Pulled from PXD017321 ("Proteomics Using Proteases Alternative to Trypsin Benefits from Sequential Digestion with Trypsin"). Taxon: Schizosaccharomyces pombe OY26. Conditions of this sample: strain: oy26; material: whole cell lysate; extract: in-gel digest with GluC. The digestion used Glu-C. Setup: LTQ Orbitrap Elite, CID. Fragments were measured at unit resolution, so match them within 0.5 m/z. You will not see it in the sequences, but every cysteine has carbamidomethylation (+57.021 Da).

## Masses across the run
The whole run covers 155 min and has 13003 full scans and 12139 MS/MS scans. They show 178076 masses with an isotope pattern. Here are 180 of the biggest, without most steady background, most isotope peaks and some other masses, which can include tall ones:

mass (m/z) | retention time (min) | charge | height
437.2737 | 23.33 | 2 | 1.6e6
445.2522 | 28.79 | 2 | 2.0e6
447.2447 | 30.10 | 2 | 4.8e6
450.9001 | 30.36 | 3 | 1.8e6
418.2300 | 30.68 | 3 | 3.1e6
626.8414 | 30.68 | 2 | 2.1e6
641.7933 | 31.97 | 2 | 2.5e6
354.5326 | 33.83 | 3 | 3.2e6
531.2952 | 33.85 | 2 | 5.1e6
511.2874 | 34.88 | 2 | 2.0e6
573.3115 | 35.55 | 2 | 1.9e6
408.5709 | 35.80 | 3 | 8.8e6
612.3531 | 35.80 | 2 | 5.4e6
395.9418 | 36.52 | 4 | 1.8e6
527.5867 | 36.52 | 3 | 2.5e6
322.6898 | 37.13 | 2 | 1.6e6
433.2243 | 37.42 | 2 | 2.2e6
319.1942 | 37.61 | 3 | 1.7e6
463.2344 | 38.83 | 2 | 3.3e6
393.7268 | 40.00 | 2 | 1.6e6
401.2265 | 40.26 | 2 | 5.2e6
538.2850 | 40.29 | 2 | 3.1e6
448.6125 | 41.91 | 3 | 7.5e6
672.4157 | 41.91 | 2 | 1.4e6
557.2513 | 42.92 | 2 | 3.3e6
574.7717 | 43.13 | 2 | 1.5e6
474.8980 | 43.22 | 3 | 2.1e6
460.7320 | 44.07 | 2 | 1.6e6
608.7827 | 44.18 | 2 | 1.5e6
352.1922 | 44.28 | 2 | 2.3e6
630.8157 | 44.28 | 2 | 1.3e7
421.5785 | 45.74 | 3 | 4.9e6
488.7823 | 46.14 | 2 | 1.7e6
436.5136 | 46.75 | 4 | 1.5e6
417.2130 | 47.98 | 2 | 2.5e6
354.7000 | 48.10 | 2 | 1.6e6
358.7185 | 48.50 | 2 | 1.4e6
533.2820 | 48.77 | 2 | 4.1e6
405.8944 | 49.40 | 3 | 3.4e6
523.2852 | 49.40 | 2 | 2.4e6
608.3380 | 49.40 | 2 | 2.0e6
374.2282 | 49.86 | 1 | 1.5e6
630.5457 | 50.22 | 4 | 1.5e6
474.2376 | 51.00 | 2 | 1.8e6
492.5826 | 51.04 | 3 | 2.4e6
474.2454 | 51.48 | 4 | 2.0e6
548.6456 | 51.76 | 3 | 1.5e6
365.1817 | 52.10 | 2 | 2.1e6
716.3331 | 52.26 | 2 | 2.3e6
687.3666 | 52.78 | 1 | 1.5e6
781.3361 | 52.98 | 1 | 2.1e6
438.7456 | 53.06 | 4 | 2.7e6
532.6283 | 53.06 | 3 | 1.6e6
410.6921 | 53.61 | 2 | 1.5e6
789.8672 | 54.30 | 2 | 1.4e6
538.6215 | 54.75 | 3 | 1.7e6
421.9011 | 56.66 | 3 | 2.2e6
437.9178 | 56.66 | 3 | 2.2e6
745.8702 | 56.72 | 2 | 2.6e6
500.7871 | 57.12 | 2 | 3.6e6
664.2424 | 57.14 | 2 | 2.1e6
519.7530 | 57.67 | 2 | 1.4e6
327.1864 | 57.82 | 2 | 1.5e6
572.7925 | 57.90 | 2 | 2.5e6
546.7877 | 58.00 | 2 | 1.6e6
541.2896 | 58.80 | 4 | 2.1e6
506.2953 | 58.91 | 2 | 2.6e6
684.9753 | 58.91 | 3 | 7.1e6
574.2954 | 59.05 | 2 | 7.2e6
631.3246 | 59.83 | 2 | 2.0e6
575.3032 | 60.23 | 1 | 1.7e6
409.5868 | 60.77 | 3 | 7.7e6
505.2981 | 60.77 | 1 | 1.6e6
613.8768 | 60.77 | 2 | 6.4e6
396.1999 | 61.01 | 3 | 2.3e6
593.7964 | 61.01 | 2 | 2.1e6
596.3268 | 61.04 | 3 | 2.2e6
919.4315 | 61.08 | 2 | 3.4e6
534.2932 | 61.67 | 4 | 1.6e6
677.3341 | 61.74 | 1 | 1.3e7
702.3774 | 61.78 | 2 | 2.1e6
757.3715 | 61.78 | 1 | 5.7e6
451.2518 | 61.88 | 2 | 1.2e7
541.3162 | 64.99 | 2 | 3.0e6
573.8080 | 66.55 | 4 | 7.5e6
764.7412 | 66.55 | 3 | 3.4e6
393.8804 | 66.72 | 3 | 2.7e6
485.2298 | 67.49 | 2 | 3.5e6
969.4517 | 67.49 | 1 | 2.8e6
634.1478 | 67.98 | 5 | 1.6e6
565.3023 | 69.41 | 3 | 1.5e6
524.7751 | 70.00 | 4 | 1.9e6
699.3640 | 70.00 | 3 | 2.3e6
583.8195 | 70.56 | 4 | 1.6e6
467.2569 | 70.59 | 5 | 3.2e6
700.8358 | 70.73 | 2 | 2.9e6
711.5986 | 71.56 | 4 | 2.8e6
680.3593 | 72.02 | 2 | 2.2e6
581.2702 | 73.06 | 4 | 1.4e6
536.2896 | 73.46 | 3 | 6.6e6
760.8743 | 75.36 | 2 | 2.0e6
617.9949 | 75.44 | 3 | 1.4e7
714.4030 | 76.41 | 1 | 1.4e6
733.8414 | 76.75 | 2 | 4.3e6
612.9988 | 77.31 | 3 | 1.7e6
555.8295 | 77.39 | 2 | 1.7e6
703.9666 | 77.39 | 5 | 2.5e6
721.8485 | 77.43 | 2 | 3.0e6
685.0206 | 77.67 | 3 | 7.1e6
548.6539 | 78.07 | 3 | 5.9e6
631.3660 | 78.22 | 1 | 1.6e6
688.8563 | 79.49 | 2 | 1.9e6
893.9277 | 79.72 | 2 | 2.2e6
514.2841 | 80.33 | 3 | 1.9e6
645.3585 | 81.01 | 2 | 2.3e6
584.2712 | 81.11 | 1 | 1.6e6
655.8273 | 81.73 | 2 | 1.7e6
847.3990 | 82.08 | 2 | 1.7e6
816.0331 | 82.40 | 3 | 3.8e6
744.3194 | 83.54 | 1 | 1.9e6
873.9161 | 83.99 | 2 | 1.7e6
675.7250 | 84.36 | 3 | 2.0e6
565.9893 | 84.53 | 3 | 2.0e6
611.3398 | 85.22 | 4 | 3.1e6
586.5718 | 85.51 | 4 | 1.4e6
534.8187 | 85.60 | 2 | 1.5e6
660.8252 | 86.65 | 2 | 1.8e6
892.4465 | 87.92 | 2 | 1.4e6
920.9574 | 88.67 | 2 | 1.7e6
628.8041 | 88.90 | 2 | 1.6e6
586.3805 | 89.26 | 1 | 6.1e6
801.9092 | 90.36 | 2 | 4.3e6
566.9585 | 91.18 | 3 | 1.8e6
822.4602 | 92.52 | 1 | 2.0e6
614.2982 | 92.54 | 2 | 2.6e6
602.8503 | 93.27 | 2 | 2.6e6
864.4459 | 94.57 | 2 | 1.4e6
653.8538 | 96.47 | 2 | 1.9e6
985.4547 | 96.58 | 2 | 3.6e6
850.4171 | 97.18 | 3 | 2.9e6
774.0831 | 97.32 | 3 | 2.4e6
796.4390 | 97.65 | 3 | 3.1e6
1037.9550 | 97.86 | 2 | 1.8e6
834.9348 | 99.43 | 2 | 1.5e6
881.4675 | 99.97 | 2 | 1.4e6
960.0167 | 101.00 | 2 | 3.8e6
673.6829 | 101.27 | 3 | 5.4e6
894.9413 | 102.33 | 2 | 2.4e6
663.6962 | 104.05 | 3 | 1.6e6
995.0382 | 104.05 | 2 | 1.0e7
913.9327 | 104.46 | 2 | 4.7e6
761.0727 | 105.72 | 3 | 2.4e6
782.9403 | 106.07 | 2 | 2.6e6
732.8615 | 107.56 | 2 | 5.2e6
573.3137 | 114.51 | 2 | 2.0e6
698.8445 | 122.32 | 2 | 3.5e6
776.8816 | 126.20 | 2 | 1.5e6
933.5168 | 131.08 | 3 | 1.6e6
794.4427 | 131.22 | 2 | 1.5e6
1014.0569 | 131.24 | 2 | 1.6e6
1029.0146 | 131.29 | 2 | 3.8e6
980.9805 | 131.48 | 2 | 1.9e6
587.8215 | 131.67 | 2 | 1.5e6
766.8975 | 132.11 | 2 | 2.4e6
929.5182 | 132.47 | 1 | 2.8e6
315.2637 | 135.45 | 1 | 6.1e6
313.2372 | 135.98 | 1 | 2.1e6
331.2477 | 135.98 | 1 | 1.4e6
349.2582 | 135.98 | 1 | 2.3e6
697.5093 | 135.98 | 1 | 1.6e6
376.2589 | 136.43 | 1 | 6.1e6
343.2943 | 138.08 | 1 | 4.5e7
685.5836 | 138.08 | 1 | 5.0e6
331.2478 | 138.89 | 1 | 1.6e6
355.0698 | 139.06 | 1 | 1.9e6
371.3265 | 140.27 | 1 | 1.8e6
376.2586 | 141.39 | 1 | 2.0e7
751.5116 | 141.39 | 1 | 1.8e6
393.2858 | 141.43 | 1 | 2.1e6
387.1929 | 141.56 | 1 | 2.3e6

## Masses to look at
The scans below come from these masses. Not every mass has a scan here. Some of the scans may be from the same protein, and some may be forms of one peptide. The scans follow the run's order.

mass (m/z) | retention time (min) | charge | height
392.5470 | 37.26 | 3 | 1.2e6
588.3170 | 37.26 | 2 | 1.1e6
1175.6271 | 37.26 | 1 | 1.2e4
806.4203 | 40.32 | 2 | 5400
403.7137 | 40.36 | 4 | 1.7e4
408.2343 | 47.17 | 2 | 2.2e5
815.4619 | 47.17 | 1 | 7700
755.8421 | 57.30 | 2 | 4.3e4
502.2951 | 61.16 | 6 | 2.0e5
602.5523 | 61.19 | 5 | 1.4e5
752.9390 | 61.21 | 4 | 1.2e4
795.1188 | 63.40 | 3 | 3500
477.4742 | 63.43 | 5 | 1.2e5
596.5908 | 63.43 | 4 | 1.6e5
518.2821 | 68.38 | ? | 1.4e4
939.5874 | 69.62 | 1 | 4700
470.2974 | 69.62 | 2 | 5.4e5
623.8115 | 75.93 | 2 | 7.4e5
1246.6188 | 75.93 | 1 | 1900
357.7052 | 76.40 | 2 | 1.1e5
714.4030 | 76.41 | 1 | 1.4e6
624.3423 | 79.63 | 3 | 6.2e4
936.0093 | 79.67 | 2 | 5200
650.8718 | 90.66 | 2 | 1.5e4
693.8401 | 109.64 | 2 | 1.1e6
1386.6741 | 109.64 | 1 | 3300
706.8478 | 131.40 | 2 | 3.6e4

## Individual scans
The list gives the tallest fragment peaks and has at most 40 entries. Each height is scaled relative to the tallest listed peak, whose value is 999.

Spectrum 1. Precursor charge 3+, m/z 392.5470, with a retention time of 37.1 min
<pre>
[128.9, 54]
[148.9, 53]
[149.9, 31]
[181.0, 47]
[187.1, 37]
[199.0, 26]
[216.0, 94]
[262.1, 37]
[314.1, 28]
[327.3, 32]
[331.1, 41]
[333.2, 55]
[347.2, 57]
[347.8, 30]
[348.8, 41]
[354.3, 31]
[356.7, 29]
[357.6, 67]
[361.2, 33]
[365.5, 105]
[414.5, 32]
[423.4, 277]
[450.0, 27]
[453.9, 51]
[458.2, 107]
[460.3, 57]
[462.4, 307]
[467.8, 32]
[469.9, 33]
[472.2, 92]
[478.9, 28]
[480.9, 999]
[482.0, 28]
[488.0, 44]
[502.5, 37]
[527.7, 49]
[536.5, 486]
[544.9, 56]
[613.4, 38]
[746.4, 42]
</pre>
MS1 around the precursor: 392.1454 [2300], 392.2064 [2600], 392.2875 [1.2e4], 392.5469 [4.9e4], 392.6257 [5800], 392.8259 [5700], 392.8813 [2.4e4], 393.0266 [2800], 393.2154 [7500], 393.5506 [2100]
Interpreted peaks: 262.1: y2; 361.2: y3; 460.3: y4; 746.4: y7; 423.4: y8^2; 480.9: y9^2; 544.9: y10^2; 216.0: b2; 331.1: b3; 458.2: b9^2; 365.5: y7-NH3^2; 314.1: b3-NH3; 472.2: y9-NH3^2 or y9-H2O^2
Ranked matches:
  SQDVGTKVVKD: high, 99%

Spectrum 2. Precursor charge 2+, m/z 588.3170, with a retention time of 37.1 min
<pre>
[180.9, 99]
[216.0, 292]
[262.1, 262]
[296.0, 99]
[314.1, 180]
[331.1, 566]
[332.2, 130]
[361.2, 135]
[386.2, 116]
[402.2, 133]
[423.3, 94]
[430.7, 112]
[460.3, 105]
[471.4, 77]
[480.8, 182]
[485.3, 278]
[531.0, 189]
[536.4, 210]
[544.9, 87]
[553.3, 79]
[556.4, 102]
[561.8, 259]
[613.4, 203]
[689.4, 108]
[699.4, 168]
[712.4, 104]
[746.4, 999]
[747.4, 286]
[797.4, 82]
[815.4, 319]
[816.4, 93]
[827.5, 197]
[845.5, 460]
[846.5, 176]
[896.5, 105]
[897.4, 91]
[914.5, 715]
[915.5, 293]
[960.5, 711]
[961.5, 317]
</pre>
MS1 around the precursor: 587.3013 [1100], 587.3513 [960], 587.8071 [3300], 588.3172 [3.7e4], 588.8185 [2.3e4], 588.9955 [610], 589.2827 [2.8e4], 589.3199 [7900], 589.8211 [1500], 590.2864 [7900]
The same neutral mass as scan 1, at another charge and at about the same time. Shared peaks include that scan's b3, y2, y3, y4, y7, y8^2, y9^2 and y10^2.
Interpreted peaks: 262.1: y2; 361.2: y3; 460.3: y4; 689.4: y6; 746.4: y7; 845.5: y8; 423.3: y8^2; 960.5: y9; 480.8: y9^2; 544.9: y10^2; 216.0: b2; 331.1: b3; 815.4: b8; 914.5: b9; 827.5: y8-H2O; 314.1: b3-NH3; 699.4: b7-NH3; 797.4: b8-H2O; 896.5: b9-H2O; 402.2: a4; 747.4: y7+i; 816.4: b8+i; 846.5: y8+i; 915.5: b9+i; 961.5: y9+i
Ranked matches:
  SQDVGTKVVKD: high, 99%

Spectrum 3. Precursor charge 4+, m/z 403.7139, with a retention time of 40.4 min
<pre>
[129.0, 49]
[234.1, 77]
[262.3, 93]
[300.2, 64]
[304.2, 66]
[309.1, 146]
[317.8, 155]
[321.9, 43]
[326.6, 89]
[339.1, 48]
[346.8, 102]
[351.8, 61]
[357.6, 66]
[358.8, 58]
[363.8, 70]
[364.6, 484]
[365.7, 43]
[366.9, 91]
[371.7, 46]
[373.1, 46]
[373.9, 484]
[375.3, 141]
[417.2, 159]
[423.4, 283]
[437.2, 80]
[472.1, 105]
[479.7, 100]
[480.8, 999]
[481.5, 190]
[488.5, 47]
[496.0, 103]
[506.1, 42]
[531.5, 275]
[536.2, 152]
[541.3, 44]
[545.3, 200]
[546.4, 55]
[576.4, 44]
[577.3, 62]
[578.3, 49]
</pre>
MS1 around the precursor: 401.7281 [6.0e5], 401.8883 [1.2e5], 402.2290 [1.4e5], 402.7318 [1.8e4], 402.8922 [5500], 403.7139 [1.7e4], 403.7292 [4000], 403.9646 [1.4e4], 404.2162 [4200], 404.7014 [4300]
Against scan 2, the neutral mass is about 436.21 Da heavier. Shared peaks include scan 2's y2, y8^2, y9^2 and y10^2.
Interpreted peaks: 262.3: y2; 373.9: y7^2; 423.4: y8^2; 480.8: y9^2; 545.3: y10^2; 437.2: b4; 326.6: b6^2; 375.3: b7-H2O^2
Ranked matches:
  LHGESQDVGTKVVKD: high, 99%

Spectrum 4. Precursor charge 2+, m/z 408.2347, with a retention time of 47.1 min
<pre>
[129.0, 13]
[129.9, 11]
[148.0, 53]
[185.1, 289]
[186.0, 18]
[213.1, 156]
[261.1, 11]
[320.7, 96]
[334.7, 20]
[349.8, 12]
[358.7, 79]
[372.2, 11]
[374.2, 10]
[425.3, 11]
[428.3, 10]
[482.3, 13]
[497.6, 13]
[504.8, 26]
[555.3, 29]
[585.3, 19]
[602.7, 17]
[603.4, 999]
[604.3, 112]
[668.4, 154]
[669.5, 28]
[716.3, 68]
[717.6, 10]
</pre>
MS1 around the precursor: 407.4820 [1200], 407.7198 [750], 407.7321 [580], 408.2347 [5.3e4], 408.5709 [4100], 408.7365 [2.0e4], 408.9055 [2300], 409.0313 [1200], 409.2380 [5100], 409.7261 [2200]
Interpreted peaks: 148.0: y1; 603.4: y5; 716.3: y6; 358.7: y6^2; 213.1: b2; 555.3: b5; 668.4: b6; 334.7: b6^2; 185.1: a2; 604.3: y5+i; 669.5: b6+i
Ranked matches:
  VIGREIE: high, 98%

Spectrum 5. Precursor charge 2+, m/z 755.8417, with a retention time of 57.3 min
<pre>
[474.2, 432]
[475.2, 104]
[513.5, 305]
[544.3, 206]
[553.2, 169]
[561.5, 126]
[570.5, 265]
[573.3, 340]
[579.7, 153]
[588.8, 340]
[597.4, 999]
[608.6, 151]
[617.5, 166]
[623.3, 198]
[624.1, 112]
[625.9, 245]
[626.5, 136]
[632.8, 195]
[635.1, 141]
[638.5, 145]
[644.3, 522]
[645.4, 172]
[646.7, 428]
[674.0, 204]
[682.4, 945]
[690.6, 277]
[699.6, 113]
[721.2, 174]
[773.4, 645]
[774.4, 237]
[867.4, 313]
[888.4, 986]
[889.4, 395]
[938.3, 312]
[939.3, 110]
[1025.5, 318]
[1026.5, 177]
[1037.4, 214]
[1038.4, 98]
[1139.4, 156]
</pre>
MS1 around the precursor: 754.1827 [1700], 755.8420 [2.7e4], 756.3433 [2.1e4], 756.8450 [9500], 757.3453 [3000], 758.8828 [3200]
Interpreted peaks: 474.2: y4; 573.3: y5; 644.3: y6; 773.4: y7; 888.4: y8; 1025.5: y9; 513.5: y9^2; 1139.4: y10; 570.5: y10^2; 623.3: b5; 867.4: b7; 938.3: b8; 1037.4: b9; 597.4: b10^2; 646.7: b11^2; 682.4: b12^2; 721.2: b6-NH3; 475.2: y4+i; 645.4: y6+i; 774.4: y7+i; 889.4: y8+i; 939.3: b8+i; 1026.5: y9+i; 1038.4: b9+i
Ranked matches:
  [Acetyl]-AEENHDEAVRVAE: high, 99%

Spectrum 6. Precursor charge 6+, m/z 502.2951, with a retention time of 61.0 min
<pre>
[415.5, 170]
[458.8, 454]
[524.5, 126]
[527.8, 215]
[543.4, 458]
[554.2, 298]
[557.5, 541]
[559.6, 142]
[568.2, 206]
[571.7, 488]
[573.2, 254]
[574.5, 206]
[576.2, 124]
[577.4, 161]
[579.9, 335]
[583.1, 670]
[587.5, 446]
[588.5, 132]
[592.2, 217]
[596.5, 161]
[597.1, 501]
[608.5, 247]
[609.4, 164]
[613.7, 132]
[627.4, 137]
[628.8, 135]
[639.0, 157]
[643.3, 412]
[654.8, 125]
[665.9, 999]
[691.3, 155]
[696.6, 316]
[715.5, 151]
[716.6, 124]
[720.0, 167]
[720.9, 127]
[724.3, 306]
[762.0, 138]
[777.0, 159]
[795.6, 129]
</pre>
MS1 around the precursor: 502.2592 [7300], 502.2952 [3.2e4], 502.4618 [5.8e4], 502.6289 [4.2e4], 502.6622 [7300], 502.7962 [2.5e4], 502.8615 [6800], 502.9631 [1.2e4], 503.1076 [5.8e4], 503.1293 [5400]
Interpreted peaks: 587.5: y5; 715.5: y6; 543.4: y15^3; 720.0: b14^2; 608.5: b6-H2O or y11^2; 588.5: y5+i
Ranked matches:
  VKNVGKTLVNRTAGLKNANDSLKGRILE: fairly high, 90%

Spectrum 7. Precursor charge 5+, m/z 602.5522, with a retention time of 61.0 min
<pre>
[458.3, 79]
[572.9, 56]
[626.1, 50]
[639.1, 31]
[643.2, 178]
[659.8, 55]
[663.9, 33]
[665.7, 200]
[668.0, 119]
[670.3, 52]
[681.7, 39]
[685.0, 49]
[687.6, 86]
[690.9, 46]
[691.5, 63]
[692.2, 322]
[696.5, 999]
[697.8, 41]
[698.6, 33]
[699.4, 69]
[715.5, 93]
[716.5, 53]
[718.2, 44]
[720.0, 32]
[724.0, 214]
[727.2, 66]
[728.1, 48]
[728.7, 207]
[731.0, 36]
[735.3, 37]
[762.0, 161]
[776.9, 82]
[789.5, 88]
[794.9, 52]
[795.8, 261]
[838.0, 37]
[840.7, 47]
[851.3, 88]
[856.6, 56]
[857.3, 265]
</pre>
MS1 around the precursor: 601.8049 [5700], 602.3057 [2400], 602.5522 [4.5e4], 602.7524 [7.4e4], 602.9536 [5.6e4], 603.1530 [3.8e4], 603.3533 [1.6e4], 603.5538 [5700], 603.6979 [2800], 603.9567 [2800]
Interpreted peaks: 715.5: y6; 724.0: y20^3; 720.0: b14^2; 776.9: b15^2 or y14-H2O^2; 716.5: y6+i
Ranked matches:
  VKNVGKTLVNRTAGLKNANDSLKGRILE: high, 99%

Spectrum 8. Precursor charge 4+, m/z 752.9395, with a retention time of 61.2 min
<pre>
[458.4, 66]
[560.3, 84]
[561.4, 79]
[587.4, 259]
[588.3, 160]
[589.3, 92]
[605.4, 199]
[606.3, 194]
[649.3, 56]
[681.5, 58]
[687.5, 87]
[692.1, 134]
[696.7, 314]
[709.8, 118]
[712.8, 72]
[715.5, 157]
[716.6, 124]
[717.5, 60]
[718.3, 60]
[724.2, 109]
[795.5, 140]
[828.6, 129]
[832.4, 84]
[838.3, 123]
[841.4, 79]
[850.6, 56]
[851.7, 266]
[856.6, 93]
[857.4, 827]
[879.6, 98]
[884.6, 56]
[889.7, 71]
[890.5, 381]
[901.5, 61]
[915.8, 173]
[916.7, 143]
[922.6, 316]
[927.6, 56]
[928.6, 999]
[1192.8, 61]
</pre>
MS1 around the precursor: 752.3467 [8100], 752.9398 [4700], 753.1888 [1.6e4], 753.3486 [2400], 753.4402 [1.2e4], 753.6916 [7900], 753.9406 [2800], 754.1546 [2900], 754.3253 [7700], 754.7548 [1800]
Interpreted peaks: 587.4: y5; 715.5: y6; 828.6: y7; 915.8: y8; 458.4: y8^2; 795.5: y22^3; 605.4: b11^2; 879.6: b25^3
Ranked matches:
  VKNVGKTLVNRTAGLKNANDSLKGRILE: fairly high, 90%

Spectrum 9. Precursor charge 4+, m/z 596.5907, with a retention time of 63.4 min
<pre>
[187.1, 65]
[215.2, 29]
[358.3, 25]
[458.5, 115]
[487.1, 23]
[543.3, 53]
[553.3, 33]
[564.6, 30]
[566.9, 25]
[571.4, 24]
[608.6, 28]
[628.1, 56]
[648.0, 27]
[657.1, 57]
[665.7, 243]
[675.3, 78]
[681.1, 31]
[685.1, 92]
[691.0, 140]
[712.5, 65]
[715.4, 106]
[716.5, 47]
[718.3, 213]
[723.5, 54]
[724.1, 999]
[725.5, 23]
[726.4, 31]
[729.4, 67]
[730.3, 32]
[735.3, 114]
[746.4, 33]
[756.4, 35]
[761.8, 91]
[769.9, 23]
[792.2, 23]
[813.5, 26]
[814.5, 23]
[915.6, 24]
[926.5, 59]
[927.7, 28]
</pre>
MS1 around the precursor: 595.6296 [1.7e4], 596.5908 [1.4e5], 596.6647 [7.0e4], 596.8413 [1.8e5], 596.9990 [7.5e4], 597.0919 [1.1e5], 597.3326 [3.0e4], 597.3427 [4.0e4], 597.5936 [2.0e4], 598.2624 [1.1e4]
Compared with scan 8, the neutral mass is about 625.40 Da lighter. Shared peaks include scan 8's y6, y8 and y8^2.
Interpreted peaks: 715.4: y6; 358.3: y6^2; 915.6: y8; 458.5: y8^2; 608.6: y11^2; 665.7: y12^2; 729.4: y13^2; 691.0: y19^3; 724.1: y20^3; 761.8: y21^3; 215.2: b2; 756.4: b7; 813.5: b8; 926.5: b9; 735.3: b14^2; 187.1: a2; 716.5: y6+i
Ranked matches:
  TLVNRTAGLKNANDSLKGRILE: high, 99%

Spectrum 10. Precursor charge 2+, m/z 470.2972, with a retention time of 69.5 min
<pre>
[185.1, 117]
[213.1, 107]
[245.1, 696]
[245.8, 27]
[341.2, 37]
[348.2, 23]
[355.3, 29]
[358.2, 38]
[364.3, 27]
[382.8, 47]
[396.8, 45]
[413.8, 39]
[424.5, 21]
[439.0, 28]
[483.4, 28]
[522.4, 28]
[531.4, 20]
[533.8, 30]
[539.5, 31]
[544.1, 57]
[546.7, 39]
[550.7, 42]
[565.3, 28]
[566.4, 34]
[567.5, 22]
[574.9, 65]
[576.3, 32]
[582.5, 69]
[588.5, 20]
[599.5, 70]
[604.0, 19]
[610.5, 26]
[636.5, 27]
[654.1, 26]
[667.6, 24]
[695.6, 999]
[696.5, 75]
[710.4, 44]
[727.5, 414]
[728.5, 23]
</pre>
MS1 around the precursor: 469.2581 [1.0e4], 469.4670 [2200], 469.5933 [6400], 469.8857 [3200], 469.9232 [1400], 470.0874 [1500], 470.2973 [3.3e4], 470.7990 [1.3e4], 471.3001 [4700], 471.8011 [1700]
Interpreted peaks: 245.1: y2; 358.2: y3; 599.5: y5; 727.5: y6; 364.3: y6^2; 413.8: y7^2; 213.1: b2; 341.2: b3; 582.5: b5; 695.6: b6; 710.4: y6-NH3; 185.1: a2; 696.5: b6+i; 728.5: y6+i
Ranked matches:
  LVQKLIPE: high, 99%

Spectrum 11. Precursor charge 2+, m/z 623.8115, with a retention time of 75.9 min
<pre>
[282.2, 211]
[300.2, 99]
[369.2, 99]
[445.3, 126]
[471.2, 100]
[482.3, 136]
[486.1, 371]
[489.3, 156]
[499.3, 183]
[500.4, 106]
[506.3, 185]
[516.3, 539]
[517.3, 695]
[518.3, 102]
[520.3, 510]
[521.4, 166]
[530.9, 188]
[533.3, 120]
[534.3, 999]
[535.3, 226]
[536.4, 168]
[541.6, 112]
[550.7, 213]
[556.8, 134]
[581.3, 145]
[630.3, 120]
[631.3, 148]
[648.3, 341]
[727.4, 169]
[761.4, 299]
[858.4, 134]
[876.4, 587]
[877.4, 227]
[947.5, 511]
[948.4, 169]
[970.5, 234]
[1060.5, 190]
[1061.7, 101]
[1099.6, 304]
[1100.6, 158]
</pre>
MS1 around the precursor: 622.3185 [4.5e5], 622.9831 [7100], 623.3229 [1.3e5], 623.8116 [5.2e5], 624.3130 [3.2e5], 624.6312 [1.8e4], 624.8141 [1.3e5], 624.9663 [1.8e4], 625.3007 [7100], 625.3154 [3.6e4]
Interpreted peaks: 520.3: y4; 648.3: y5; 761.4: y6; 876.4: y7; 947.5: y8; 1060.5: y9; 530.9: y9^2; 300.2: b3; 727.4: b7; 970.5: b9; 1099.6: b10; 630.3: y5-H2O; 631.3: y5-NH3; 858.4: y7-H2O; 282.2: b3-H2O; 581.3: b6-H2O; 486.1: b9^2 or b5; 521.4: y4+i; 877.4: y7+i; 948.4: y8+i; 1061.7: y9+i; 1100.6: b10+i
Ranked matches:
  VSLADLQKDEE: high, 99%

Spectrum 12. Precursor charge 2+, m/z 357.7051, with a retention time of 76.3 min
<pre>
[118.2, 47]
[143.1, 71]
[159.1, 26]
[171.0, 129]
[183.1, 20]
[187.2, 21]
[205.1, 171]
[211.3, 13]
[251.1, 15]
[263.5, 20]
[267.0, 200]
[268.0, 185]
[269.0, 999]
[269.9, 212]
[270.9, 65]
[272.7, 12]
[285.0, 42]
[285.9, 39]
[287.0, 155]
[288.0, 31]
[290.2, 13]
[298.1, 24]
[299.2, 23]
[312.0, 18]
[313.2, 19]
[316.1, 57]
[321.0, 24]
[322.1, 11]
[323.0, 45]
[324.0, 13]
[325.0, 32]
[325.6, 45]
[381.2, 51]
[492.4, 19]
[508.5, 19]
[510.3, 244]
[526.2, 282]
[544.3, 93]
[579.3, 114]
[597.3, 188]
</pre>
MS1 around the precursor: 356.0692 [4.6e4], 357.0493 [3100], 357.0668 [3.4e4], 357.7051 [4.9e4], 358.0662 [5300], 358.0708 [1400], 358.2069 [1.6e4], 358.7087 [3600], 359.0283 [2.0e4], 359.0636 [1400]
Interpreted peaks: 118.2: y1; 205.1: y2; 544.3: y5; 171.0: b2; 381.2: b4; 510.3: b5; 597.3: b6; 316.1: y3-H2O; 526.2: y5-H2O; 579.3: b6-H2O; 143.1: a2
Ranked matches:
  VAPLESV: high, 98%

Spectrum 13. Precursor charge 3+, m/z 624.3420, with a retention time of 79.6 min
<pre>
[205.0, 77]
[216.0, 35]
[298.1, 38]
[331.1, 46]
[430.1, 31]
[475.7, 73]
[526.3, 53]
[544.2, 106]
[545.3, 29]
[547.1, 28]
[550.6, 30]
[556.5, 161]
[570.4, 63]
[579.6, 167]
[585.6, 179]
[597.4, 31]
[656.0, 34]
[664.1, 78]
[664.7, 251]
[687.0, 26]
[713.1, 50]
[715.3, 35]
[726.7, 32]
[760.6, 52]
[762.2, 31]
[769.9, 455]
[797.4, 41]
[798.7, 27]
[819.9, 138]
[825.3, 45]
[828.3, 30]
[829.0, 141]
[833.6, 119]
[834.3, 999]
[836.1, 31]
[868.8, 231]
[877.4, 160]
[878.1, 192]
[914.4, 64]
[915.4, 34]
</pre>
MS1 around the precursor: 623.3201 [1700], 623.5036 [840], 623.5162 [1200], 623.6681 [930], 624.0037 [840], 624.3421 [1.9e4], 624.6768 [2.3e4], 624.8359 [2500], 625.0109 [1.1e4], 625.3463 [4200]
Relative to scan 2, this peptide measures about 695.38 Da heavier. The peaks in common include scan 2's b2, b3 and b9.
Interpreted peaks: 205.0: y2; 544.2: y5; 216.0: b2; 331.1: b3; 430.1: b4; 914.4: b9; 664.7: b13^2; 769.9: b15^2; 834.3: b16^2; 556.5: b16^3; 877.4: b17^2; 585.6: b17^3; 797.4: b8-H2O; 579.6: b11^2 or b17-H2O^3; 819.9: y16-NH3^2 or y16-H2O^2; 868.8: b17-H2O^2 or b17-NH3^2; 545.3: y5+i; 915.4: b9+i
Ranked matches:
  SQDVGTKVVKDVAPLESV: high, 99%

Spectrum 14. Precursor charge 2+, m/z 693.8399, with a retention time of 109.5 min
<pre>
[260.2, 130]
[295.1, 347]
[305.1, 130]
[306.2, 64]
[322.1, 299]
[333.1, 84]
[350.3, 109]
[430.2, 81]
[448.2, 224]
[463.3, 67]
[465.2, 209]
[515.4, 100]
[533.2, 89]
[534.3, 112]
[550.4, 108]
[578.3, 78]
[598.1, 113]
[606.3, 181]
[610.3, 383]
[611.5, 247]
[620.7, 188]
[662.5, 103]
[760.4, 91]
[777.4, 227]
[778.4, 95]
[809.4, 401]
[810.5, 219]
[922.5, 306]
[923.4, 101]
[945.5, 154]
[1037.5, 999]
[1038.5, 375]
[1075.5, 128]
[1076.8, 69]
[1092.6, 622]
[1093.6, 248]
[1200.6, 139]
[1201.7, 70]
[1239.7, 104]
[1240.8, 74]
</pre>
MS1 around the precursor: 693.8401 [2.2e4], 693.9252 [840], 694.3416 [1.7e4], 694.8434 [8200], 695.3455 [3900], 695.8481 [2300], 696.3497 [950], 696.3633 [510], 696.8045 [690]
Interpreted peaks: 295.1: y2; 610.3: y5; 809.4: y7; 922.5: y8; 1037.5: y9; 1200.6: y10; 350.3: b2; 465.2: b3; 578.3: b4; 777.4: b6; 945.5: b8; 1092.6: b9; 1239.7: b10; 448.2: b3-NH3; 760.4: b6-NH3; 1075.5: b9-NH3; 322.1: a2; 778.4: b6+i; 810.5: y7+i; 923.4: y8+i; 1038.5: y9+i; 1093.6: b9+i; 1201.7: y10+i; 1240.8: b10+i
Ranked matches:
  WYDIKAPAFFE: high, 99%

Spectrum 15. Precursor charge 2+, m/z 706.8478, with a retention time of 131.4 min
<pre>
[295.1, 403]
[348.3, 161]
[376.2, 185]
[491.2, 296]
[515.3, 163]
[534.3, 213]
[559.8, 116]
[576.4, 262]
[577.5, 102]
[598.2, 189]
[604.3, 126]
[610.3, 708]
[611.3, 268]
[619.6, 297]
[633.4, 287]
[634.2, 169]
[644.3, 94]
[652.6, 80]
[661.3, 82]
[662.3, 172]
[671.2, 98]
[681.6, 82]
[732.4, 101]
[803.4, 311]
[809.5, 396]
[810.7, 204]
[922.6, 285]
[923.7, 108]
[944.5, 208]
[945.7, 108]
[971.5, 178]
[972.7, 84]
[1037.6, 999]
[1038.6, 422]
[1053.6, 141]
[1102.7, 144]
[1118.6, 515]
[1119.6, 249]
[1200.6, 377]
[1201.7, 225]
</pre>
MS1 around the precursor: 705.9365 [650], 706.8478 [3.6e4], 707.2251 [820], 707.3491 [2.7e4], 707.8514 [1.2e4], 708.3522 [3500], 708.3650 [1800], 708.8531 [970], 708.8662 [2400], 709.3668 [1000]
Compared with scan 14, this peptide measures about 26.02 Da heavier. Shared peaks include scan 14's y2, y5, y7, y8, y9 and y10. Shifted by that mass: scan 14's b2 to 376.2, b3 to 491.2, b4 to 604.3, b6 to 803.4, b8 to 971.5.
Interpreted peaks: 295.1: y2; 610.3: y5; 809.5: y7; 922.6: y8; 1037.6: y9; 1200.6: y10; 376.2: b2; 491.2: b3; 604.3: b4; 732.4: b5; 803.4: b6; 971.5: b8; 1118.6: b9; 559.8: b9^2; 633.4: b10^2; 348.3: a2; 611.3: y5+i; 923.7: y8+i; 972.7: b8+i; 1038.6: y9+i; 1119.6: b9+i; 1201.7: y10+i
Ranked matches:
  [Delta:H(2)C(2)]-WYDIKAPAFFE: fairly high, 90%

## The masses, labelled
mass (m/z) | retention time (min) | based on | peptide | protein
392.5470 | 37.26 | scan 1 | SQDVGTKVVKD | rps102
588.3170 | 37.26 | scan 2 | SQDVGTKVVKD | rps102
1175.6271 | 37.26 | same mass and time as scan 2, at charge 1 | SQDVGTKVVKD | rps102
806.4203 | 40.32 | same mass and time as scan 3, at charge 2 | LHGESQDVGTKVVKD | rps102
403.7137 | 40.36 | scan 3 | LHGESQDVGTKVVKD | rps102
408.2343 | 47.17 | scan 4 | VIGREIE | rps102
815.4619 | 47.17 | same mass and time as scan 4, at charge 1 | VIGREIE | rps102
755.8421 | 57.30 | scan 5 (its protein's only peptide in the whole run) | [Acetyl]-AEENHDEAVRVAE | rps1502 (rests on one peptide)
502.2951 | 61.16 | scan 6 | VKNVGKTLVNRTAGLKNANDSLKGRILE | rps102 (or a close relative)
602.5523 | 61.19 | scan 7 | VKNVGKTLVNRTAGLKNANDSLKGRILE | rps102 (or a close relative)
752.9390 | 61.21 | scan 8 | VKNVGKTLVNRTAGLKNANDSLKGRILE | rps102 (or a close relative)
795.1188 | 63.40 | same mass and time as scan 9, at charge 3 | TLVNRTAGLKNANDSLKGRILE | rps102 (or a close relative)
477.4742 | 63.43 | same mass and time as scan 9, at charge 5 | TLVNRTAGLKNANDSLKGRILE | rps102 (or a close relative)
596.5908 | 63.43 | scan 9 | TLVNRTAGLKNANDSLKGRILE | rps102 (or a close relative)
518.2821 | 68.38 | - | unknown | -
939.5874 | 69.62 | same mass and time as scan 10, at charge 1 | LVQKLIPE | rps102 (or a close relative)
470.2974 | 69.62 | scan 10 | LVQKLIPE | rps102 (or a close relative)
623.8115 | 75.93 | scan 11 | VSLADLQKDEE | rps102 (or a close relative)
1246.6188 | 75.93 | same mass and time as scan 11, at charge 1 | VSLADLQKDEE | rps102 (or a close relative)
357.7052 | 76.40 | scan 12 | VAPLESV | rps102 (or a close relative)
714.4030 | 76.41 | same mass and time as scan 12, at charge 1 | VAPLESV | rps102 (or a close relative)
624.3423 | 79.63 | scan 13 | SQDVGTKVVKDVAPLESV | rps102
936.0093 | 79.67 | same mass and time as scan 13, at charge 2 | SQDVGTKVVKDVAPLESV | rps102
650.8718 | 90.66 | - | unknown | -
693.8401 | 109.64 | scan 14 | WYDIKAPAFFE | rps102 (or a close relative)
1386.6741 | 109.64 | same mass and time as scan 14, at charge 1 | WYDIKAPAFFE | rps102 (or a close relative)
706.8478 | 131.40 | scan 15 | [Delta:H(2)C(2)]-WYDIKAPAFFE | rps102 (or a close relative)

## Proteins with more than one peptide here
- Scans 1, 2, 3, 4, 6, 7, 8, 9, 10, 11, 12, 13, 14 and 15: 10 peptides of Small ribosomal subunit protein eS1B (rps102, O94438). These scans cover residues 29-78, 184-198 and 231-252 of its 252 residues. 6 of the peptides could also come from a close relative.